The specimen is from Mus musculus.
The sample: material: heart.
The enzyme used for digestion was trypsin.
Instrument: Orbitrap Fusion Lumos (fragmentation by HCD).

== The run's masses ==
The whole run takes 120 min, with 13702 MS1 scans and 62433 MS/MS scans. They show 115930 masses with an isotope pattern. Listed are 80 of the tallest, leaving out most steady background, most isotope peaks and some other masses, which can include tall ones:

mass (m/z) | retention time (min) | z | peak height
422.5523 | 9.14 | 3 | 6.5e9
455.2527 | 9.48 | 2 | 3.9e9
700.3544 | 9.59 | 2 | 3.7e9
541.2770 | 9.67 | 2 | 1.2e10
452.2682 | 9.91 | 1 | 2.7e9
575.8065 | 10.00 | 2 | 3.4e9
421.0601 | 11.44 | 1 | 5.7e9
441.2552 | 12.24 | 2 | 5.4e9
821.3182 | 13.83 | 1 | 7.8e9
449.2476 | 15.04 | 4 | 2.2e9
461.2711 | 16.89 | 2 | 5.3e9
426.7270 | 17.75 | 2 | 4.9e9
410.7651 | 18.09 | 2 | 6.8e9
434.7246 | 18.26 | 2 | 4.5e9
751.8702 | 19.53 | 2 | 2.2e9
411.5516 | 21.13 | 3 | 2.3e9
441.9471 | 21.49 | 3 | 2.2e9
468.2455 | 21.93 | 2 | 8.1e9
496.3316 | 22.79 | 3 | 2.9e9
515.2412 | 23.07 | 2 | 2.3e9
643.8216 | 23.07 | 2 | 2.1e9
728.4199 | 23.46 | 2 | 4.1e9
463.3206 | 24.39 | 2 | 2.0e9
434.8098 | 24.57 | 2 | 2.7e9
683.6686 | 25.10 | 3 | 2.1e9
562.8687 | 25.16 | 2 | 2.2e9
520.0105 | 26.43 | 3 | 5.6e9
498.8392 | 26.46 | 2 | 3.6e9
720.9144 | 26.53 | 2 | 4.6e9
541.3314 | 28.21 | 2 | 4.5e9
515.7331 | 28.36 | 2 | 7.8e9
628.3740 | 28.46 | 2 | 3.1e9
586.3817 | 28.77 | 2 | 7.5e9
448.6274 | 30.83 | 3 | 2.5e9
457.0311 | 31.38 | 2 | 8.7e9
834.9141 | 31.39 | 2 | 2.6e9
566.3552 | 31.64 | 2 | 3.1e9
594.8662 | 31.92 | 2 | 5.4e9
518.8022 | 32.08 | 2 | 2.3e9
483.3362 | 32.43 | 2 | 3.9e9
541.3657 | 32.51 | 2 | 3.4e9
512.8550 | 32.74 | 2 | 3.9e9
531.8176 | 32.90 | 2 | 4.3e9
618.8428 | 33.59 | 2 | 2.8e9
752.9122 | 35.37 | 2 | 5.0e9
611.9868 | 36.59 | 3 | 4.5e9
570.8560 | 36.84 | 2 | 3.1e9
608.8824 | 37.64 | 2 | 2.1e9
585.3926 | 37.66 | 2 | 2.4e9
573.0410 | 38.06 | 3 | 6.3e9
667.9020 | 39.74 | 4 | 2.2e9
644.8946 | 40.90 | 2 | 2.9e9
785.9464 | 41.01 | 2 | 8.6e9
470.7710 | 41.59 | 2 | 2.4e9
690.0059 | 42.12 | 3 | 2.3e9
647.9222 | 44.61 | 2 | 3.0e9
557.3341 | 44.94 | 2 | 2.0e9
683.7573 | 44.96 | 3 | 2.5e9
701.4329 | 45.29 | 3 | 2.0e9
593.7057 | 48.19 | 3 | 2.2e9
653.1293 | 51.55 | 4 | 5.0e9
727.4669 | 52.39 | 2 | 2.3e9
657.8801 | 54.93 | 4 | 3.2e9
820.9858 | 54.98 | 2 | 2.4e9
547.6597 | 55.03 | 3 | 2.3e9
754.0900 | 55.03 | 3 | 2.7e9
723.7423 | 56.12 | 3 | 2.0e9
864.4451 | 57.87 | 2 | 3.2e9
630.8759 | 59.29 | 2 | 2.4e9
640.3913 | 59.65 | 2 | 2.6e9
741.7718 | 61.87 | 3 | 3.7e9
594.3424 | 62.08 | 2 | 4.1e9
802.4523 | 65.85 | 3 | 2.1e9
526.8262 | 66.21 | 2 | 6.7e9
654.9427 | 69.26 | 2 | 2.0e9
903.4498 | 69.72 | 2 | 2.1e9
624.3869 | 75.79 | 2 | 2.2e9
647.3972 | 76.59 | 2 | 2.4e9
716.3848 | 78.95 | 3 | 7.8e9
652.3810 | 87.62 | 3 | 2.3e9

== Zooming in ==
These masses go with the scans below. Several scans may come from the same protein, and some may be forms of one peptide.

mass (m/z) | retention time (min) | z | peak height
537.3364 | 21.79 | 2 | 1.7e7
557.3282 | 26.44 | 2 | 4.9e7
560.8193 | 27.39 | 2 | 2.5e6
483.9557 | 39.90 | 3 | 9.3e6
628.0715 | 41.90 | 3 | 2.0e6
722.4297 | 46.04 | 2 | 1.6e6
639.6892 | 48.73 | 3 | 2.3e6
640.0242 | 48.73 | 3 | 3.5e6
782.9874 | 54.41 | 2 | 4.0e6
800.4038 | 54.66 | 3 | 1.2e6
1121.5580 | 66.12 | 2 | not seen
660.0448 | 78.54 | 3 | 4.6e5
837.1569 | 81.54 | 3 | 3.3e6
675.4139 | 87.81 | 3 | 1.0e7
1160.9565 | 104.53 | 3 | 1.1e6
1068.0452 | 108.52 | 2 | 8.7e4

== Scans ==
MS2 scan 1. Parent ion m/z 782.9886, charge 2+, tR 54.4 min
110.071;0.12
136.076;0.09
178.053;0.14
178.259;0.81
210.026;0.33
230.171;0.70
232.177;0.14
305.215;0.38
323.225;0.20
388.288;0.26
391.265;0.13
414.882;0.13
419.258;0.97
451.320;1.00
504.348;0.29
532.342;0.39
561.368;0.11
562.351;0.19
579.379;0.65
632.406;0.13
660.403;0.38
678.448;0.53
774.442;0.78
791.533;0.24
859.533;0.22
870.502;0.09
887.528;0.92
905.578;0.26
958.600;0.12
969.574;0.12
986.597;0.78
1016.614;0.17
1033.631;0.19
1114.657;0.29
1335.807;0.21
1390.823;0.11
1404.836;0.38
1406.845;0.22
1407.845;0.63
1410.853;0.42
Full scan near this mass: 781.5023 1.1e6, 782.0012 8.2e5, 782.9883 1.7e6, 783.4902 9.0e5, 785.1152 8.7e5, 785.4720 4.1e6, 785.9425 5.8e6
Leading candidate: [+304.2071]-NIQNLVQK[+304.2071]
Conf.: very strong
Source protein: Cytosolic iron-sulfur assembly component 3 (Ciao3, Q7TMW6)
Fragment ions: {"y1": 451.320, "b1": 419.258, "b5": 887.528, "b4": 774.442, "b6": 986.597, "y2": 579.379, "y3": 678.448, "b2": 532.342, "b3": 660.403, "intact tag": 305.215, "b7": 1114.657, "a2": 504.348, "y5": 905.578, "y4": 791.533, "a5": 859.533, "y2-NH3": 562.351, "y6": 1033.631, "y6-NH3": 1016.614, "a1": 391.265, "a3": 632.406, "a6": 958.600, "b6-NH3": 969.574, "y2-H2O": 561.368, "b5-NH3": 870.502}

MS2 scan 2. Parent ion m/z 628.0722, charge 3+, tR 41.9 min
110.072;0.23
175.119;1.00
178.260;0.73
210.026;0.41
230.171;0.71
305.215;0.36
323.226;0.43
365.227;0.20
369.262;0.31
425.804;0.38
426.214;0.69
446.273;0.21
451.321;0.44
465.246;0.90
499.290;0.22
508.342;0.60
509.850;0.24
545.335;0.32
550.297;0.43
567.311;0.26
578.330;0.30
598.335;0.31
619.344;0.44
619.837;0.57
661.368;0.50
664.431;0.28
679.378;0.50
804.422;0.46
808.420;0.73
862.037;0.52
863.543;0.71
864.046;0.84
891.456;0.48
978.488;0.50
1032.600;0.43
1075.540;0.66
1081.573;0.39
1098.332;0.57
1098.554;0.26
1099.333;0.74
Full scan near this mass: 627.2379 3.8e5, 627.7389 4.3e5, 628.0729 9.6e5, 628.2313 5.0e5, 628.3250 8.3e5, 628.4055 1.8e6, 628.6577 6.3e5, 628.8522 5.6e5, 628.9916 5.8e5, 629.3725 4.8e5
Leading candidate: [+304.2071]-K[+304.2071]LPAAEGVGK[+304.2071]
Conf.: strong
Source protein: WD repeat-containing protein 7 (Wdr7, Q920I9)
Fragment ions: {"y2": 508.342, "y1": 451.321, "y8": 1032.600, "b2²⁺": 425.804, "intact tag": 305.215, "b1²⁺": 369.262, "y4": 664.431, "b4²⁺": 509.850}

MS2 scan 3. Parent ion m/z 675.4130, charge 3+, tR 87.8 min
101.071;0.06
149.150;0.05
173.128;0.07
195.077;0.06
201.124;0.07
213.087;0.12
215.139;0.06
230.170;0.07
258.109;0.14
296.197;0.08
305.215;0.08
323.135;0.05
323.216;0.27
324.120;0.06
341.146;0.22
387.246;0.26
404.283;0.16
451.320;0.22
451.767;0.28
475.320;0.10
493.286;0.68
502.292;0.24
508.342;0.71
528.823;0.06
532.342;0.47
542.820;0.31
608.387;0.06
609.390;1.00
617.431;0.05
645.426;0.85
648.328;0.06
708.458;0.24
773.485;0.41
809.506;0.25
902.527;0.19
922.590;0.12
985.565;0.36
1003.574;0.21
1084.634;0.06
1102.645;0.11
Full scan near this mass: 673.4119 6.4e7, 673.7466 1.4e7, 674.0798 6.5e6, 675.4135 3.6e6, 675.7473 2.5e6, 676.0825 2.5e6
Leading candidate: [+304.2071]-VAGIQETVLTVTGK[+304.2071]
Conf.: very strong
Source protein: Supervillin (Svil, Q8K4L3)
Fragment ions: {"y3": 609.390, "b4": 645.426, "y2": 508.342, "b3": 532.342, "b5": 773.485, "b7-H2O": 985.565, "y5": 809.506, "y4": 708.458, "y1": 451.320, "b7": 1003.574, "b6": 902.527, "b1": 404.283, "internal-QE": 258.109, "y6": 922.590, "b8": 1102.645, "b2": 475.320, "intact tag": 305.215, "internal-TV-CO": 173.128, "internal-TV": 201.124, "internal-LT": 215.139, "b8-H2O": 1084.634, "imm. Q": 101.071, "a4": 617.431}

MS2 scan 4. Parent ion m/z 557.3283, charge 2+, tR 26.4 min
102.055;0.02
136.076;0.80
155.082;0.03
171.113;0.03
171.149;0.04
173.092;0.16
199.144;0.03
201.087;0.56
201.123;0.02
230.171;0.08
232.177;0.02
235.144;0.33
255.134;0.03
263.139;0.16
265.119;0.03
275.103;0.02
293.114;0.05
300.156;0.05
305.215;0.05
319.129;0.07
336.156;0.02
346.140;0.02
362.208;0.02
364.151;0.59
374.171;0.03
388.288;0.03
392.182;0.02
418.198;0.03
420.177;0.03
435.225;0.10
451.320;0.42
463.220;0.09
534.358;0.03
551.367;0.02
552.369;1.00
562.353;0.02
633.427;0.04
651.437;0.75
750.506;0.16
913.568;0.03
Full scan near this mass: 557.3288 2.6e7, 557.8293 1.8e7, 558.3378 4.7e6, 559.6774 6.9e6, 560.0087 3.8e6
Leading candidate: AEYVVTK[+304.2071]
Conf.: very strong
Source protein: NADH dehydrogenase [ubiquinone] iron-sulfur protein 7, mitochondrial (Ndufs7, Q9DC70)
Fragment ions: {"y2": 552.369, "imm. Y": 136.076, "y3": 651.437, "b3": 364.151, "b2": 201.087, "y1": 451.320, "internal-YV-CO": 235.144, "internal-YV": 263.139, "a2": 173.092, "y4": 750.506, "a4": 435.225, "b4": 463.220, "intact tag": 305.215, "internal-EY": 293.114, "y3-H2O": 633.427, "internal-VV-CO": 171.149, "y5": 913.568, "internal-EY-CO": 265.119, "y2-H2O": 534.358, "internal-EYV-H2O": 374.171, "internal-VV": 199.144, "internal-EYV": 392.182, "a3": 336.156, "b3-H2O": 346.140, "internal-EY-H2O": 275.103, "internal-VT": 201.123, "internal-YVV": 362.208, "imm. E": 102.055}

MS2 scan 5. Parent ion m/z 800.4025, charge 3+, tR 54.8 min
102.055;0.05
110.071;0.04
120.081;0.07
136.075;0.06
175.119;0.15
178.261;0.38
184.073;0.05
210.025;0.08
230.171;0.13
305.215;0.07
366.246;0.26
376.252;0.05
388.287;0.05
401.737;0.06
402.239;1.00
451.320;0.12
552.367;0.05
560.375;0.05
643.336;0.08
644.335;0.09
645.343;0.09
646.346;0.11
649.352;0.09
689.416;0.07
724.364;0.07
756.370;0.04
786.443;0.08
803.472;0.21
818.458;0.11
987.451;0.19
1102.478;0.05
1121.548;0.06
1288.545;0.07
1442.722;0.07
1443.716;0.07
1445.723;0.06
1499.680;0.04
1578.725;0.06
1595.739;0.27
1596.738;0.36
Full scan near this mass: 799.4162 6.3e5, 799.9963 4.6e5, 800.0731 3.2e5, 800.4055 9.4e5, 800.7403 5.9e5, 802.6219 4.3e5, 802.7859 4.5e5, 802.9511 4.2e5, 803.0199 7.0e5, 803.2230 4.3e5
Leading candidate: [+304.2071]-RVQDPPLGEDGSSAFFSER with an M+1 precursor
Conf.: strong
Source protein: Supervillin (Svil, Q8K4L3)
Fragment ions: {"b4²⁺": 402.239, "y15+i": 1596.738, "y15": 1595.739, "b4": 803.472, "y9": 987.451, "y1": 175.119, "b4-NH3": 786.443, "intact tag": 305.215, "imm. F": 120.081, "y12": 1288.545, "y15-NH3": 1578.725, "imm. E": 102.055, "b2": 560.375, "y10": 1102.478, "y6": 756.370}

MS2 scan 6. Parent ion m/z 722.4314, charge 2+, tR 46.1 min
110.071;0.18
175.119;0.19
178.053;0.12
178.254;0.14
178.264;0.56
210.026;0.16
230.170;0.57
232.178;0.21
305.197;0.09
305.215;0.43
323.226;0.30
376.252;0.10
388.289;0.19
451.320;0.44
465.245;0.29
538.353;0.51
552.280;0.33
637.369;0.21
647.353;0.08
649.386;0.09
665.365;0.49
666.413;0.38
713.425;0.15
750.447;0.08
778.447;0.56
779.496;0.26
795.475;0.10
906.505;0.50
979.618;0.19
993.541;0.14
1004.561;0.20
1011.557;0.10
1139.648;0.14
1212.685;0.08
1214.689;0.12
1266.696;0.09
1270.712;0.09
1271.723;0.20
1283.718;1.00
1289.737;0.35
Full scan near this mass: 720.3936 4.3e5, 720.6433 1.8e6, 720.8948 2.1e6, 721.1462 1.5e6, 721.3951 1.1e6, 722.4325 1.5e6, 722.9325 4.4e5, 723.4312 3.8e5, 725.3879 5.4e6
Leading candidate: [+304.2071]-C[+57.0215]SLLQSK[+304.2071]
Conf.: very strong
Source protein: Supervillin (Svil, Q8K4L3)
Fragment ions: {"b4": 778.447, "y2": 538.353, "b5": 906.505, "b3": 665.365, "y1": 451.320, "intact tag": 305.215, "y3": 666.413, "b2": 552.280, "b1": 465.245, "y4": 779.496, "a3": 637.369, "y6": 979.618, "parent-H2O²⁺": 713.425, "b6": 993.541, "y3-NH3": 649.386, "a4": 750.447, "b3-H2O": 647.353}

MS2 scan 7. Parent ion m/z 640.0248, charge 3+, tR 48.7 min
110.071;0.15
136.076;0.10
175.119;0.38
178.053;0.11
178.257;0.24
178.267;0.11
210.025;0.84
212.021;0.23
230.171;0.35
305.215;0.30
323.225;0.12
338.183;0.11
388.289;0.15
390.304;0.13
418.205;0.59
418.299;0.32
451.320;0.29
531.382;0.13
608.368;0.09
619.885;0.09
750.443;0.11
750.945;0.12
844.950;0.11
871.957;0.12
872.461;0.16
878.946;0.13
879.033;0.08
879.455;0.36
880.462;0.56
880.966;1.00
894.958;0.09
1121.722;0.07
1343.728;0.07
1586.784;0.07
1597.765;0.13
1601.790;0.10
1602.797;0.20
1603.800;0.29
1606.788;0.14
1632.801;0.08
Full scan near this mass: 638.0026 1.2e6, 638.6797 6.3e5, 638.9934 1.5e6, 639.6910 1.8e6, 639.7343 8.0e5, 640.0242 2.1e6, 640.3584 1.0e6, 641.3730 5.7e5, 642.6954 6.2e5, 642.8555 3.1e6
Leading candidate: [+304.2071]-IIC[+57.0215]NK[+304.2071]FDNER with an M+1 precursor
Conf.: weak
Source protein: Thioredoxin reductase 3 (Txnrd3, Q99MD6), if the peptide is right
Fragment ions: {"y3": 418.205, "y1": 175.119, "b1": 418.299, "intact tag": 305.215, "b2": 531.382, "a1": 390.304}

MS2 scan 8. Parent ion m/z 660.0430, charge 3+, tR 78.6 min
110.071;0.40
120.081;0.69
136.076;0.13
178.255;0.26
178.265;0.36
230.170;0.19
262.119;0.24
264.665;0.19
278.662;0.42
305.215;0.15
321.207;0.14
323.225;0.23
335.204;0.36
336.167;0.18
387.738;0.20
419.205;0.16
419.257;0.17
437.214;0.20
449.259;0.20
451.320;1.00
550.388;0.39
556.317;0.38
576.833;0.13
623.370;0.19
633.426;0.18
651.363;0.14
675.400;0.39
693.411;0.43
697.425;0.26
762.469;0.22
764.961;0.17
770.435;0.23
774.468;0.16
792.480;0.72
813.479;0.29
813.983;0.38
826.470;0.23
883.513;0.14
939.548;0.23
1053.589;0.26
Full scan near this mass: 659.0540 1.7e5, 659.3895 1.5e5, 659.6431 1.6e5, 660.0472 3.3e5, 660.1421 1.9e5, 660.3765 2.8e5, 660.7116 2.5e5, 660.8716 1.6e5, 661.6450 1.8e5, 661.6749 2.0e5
Leading candidate: [+304.2071]-TLSSVFNVEM[+15.9949]VK[+304.2071]
Conf.: very strong
Source protein: ATP synthase mitochondrial F1 complex assembly factor 1 (Atpaf1, Q811I0)
Fragment ions: {"y1": 451.320, "b5": 792.480, "imm. F": 120.081, "b4": 693.411, "y2": 550.388, "b4-H2O": 675.400, "b7": 1053.589, "y3": 697.425, "internal-FN": 262.119, "y4": 826.470, "b6": 939.548, "y4-CH4SO": 762.469, "y3-CH4SO": 633.426, "b5-H2O": 774.468, "intact tag": 305.215}

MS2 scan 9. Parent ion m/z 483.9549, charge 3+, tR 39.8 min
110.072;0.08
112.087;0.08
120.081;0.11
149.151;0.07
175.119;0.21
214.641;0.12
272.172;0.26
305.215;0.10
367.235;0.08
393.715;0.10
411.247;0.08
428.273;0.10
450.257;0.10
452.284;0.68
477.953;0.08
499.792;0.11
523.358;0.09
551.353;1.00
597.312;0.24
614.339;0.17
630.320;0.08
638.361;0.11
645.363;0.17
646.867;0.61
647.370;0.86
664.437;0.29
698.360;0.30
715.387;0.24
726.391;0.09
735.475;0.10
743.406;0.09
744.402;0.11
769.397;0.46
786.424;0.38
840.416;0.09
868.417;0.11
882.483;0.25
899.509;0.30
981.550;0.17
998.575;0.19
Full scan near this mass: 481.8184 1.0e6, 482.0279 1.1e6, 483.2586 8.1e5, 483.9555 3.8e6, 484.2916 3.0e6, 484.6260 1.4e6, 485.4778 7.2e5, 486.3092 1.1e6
Leading candidate: [+304.2071]-FVIATGERPR
Conf.: very strong
Source protein: Thioredoxin reductase 3 (Txnrd3, Q99MD6)
Fragment ions: {"b2": 551.353, "b1": 452.284, "y7-NH3": 769.397, "y7": 786.424, "y6-NH3": 698.360, "y8": 899.509, "b3": 664.437, "y2": 272.172, "y8-NH3": 882.483, "y6": 715.387, "y5-NH3": 597.312, "y1": 175.119, "y9": 998.575, "y5": 614.339, "y9-NH3": 981.550, "y3²⁺": 214.641, "y9²⁺": 499.792, "imm. F": 120.081, "b4": 735.475, "intact tag": 305.215, "y7²⁺": 393.715, "y3": 428.273, "y8²⁺": 450.257, "a2": 523.358, "y3-NH3": 411.247, "parent-H2O³⁺": 477.953, "imm. R-NH3": 112.087}

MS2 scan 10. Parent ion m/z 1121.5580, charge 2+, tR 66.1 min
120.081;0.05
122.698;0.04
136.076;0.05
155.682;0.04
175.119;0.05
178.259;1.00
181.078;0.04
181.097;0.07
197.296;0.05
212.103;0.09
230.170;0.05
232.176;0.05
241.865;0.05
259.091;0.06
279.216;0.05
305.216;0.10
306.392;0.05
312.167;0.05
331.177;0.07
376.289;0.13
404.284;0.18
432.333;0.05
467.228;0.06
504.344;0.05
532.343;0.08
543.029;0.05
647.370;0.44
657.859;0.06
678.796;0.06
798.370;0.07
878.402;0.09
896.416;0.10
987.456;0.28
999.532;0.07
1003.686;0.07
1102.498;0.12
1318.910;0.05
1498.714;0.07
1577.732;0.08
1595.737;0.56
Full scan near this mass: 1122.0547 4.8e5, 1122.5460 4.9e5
Leading candidate: [+304.2071]-VQDPPLGEDGSSAFFSER
Conf.: moderate
Source protein: Supervillin (Svil, Q8K4L3), if the peptide is right
Fragment ions: {"y15": 1595.737, "b3": 647.370, "y9": 987.456, "b1": 404.284, "a1": 376.289, "intact tag": 305.216, "b2": 532.343, "y15-H2O": 1577.732, "y15²⁺": 798.370, "a2": 504.344, "imm. F": 120.081, "y1": 175.119}

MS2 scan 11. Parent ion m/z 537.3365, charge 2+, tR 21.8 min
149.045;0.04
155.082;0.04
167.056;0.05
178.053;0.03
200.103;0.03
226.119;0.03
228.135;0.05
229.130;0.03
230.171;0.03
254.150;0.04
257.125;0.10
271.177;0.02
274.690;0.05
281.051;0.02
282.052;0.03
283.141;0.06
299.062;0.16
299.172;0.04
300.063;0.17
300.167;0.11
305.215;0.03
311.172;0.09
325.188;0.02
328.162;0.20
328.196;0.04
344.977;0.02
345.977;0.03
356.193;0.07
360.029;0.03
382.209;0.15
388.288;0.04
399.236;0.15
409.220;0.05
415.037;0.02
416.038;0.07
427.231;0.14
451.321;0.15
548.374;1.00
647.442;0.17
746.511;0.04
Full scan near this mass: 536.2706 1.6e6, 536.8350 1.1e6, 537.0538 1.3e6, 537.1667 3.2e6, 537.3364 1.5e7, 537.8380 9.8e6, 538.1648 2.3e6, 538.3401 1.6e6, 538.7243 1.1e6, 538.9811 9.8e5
Leading candidate: AGAGAVVPK[+304.2071]
Conf.: very strong
Source protein: NADH dehydrogenase [ubiquinone] iron-sulfur protein 7, mitochondrial (Ndufs7, Q9DC70)
Fragment ions: {"y2": 548.374, "b5": 328.162, "y3": 647.442, "y1": 451.321, "a6": 399.236, "b6": 427.231, "a5": 300.167, "b4": 257.125, "b6-H2O": 409.220, "internal-GAV": 228.135, "internal-AGAV": 299.172, "y4": 746.511, "a4": 229.130, "intact tag": 305.215, "b3": 200.103}

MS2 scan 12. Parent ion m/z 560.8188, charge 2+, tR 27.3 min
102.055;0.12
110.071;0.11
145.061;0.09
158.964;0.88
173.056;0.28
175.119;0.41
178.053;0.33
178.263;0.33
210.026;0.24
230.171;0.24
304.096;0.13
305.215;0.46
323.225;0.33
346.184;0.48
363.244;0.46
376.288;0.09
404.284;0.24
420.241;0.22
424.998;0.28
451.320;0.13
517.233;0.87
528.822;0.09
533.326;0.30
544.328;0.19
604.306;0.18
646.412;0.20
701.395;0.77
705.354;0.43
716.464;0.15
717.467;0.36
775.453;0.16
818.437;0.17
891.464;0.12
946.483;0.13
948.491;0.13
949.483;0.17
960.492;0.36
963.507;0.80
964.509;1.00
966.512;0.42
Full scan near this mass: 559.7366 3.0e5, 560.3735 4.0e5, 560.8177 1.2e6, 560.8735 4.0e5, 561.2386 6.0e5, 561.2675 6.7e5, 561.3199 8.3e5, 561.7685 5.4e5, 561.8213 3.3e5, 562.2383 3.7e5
Leading candidate: [+304.2071]-DLIEGNR
Conf.: very strong
Source protein: Thioredoxin reductase 3 (Txnrd3, Q99MD6)
Fragment ions: {"y6": 701.395, "y3": 346.184, "intact tag": 305.215, "y1": 175.119, "b2": 533.326, "b1": 420.241, "b3": 646.412, "b4": 775.453, "imm. E": 102.055}

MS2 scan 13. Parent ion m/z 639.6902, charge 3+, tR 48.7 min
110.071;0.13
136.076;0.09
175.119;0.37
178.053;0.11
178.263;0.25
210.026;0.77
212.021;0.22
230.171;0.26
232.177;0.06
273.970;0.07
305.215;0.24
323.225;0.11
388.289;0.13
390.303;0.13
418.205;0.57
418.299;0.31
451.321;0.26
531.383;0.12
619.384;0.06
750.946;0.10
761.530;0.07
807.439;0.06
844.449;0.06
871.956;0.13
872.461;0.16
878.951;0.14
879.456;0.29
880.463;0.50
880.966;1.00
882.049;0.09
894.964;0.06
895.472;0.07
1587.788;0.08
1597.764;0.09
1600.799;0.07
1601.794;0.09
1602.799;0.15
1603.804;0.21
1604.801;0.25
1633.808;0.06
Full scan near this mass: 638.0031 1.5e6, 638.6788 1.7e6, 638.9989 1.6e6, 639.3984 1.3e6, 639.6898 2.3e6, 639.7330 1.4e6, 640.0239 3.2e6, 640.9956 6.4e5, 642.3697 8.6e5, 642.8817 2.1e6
Leading candidate: [+304.2071]-IIC[+57.0215]NK[+304.2071]FDNER
Conf.: very strong
Source protein: Thioredoxin reductase 3 (Txnrd3, Q99MD6)
Fragment ions: {"y3": 418.205, "y1": 175.119, "b1": 418.299, "intact tag": 305.215, "a1": 390.303, "b2": 531.383, "b5²⁺": 619.384}

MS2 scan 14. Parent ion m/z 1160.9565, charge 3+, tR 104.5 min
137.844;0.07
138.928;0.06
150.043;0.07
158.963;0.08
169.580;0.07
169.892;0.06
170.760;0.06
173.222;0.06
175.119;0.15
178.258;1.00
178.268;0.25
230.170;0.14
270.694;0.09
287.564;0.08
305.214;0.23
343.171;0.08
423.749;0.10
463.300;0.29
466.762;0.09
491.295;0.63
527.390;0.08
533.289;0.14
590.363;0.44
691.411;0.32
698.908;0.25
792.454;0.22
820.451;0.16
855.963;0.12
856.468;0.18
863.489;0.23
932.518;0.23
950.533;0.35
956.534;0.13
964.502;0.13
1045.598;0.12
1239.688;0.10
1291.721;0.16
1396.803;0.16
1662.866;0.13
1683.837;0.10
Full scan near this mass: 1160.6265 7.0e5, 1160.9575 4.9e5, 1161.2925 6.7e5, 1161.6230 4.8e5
Leading candidate: [+304.2071]-WVTTASLLDYDTVAGADK[+304.2071]FGNIC[+57.0215]VVR with an M+1 precursor
Conf.: very strong
Source protein: Splicing factor 3B subunit 3 (Sf3b3, Q921M3)
Fragment ions: {"b1": 491.295, "b2": 590.363, "b6": 950.533, "b3": 691.411, "a1": 463.300, "y9²⁺": 698.908, "b6-H2O": 932.518, "b5": 863.489, "intact tag": 305.214, "b4": 792.454, "y13²⁺+i": 856.468, "y9": 1396.803, "y12²⁺": 820.451, "b9": 1291.721, "y1": 175.119, "y4": 533.289, "y8": 964.502, "b7-H2O": 1045.598, "y13²⁺": 855.963}

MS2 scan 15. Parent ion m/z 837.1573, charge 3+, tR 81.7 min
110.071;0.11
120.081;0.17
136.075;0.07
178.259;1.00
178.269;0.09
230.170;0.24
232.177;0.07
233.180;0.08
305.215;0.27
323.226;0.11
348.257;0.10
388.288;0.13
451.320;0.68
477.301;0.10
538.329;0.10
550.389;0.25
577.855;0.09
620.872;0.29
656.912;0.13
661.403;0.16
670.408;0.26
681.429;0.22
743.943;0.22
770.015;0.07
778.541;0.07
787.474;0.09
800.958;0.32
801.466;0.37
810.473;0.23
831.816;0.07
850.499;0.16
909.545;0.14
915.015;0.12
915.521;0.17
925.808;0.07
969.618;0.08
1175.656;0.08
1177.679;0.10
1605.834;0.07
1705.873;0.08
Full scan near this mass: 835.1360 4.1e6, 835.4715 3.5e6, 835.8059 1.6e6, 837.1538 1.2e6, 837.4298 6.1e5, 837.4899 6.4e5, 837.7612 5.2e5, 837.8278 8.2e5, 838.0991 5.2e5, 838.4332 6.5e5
Leading candidate: [+304.2071]-DK[+304.2071]TLSSVFNVEMVK[+304.2071]
Conf.: very strong
Source protein: ATP synthase mitochondrial F1 complex assembly factor 1 (Atpaf1, Q811I0)
Fragment ions: {"y1": 451.320, "b9²⁺+i": 801.466, "b9²⁺": 800.958, "b6²⁺": 620.872, "intact tag": 305.215, "b7²⁺": 670.408, "y2": 550.389, "y4": 810.473, "b8²⁺": 743.943, "y3": 681.429, "imm. F": 120.081, "b11²⁺+i": 915.521, "b7-H2O²⁺": 661.403, "b10²⁺": 850.499, "y5": 909.545, "b11²⁺": 915.015, "b3²⁺": 477.301}

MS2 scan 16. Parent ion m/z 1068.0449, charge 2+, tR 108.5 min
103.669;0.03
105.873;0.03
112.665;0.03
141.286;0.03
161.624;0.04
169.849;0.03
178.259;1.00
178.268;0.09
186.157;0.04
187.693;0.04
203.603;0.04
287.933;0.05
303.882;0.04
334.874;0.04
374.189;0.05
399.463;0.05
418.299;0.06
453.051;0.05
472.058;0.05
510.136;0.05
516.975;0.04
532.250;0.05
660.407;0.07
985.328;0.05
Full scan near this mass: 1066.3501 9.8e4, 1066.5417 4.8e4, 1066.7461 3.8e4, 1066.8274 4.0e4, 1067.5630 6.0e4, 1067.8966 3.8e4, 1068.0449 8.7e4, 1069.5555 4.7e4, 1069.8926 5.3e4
Leading candidate: no reliable match

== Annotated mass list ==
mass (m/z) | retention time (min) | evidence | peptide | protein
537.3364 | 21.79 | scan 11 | AGAGAVVPK[+304.2071] | Ndufs7
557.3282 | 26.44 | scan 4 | AEYVVTK[+304.2071] | Ndufs7
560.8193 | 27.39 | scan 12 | [+304.2071]-DLIEGNR | Txnrd3
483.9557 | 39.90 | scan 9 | [+304.2071]-FVIATGERPR | Txnrd3
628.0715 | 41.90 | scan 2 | [+304.2071]-K[+304.2071]LPAAEGVGK[+304.2071] | Wdr7
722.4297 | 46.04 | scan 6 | [+304.2071]-C[+57.0215]SLLQSK[+304.2071] | Svil
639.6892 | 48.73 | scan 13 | [+304.2071]-IIC[+57.0215]NK[+304.2071]FDNER | Txnrd3
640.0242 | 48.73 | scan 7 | [+304.2071]-IIC[+57.0215]NK[+304.2071]FDNER with an M+1 precursor (uncertain) | Txnrd3, if the peptide is right
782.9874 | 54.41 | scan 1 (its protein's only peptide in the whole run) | [+304.2071]-NIQNLVQK[+304.2071] | Ciao3 (rests on one peptide)
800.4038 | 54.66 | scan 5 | [+304.2071]-RVQDPPLGEDGSSAFFSER with an M+1 precursor | Svil
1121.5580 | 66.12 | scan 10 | [+304.2071]-VQDPPLGEDGSSAFFSER (uncertain) | Svil, if the peptide is right
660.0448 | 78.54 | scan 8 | [+304.2071]-TLSSVFNVEM[+15.9949]VK[+304.2071] | Atpaf1
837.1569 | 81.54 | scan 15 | [+304.2071]-DK[+304.2071]TLSSVFNVEMVK[+304.2071] | Atpaf1
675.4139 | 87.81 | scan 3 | [+304.2071]-VAGIQETVLTVTGK[+304.2071] | Svil
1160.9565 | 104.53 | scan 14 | [+304.2071]-WVTTASLLDYDTVAGADK[+304.2071]FGNIC[+57.0215]VVR with an M+1 precursor | Sf3b3
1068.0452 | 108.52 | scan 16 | unassigned | -

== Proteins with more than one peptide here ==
- Scans 3, 5 and 6: 3 peptides of Supervillin (Svil, Q8K4L3). These scans cover residues 199-217, 1237-1250 and 1542-1548 of its 2170 residues. Scan 10 may belong here too.
- Scans 4 and 11: 2 peptides of NADH dehydrogenase [ubiquinone] iron-sulfur protein 7, mitochondrial (Ndufs7, Q9DC70). These scans cover residues 54-62 and 71-77 of its 224 residues.
- Scans 8 and 15: 2 peptides of ATP synthase mitochondrial F1 complex assembly factor 1 (Atpaf1, Q811I0). These scans cover residues 137-150 of its 324 residues.
- Scans 9, 12 and 13: 3 peptides of Thioredoxin reductase 3 (Txnrd3, Q99MD6). These scans cover residues 70-76, 310-319 and 578-587 of its 652 residues. Scan 7 may belong here too.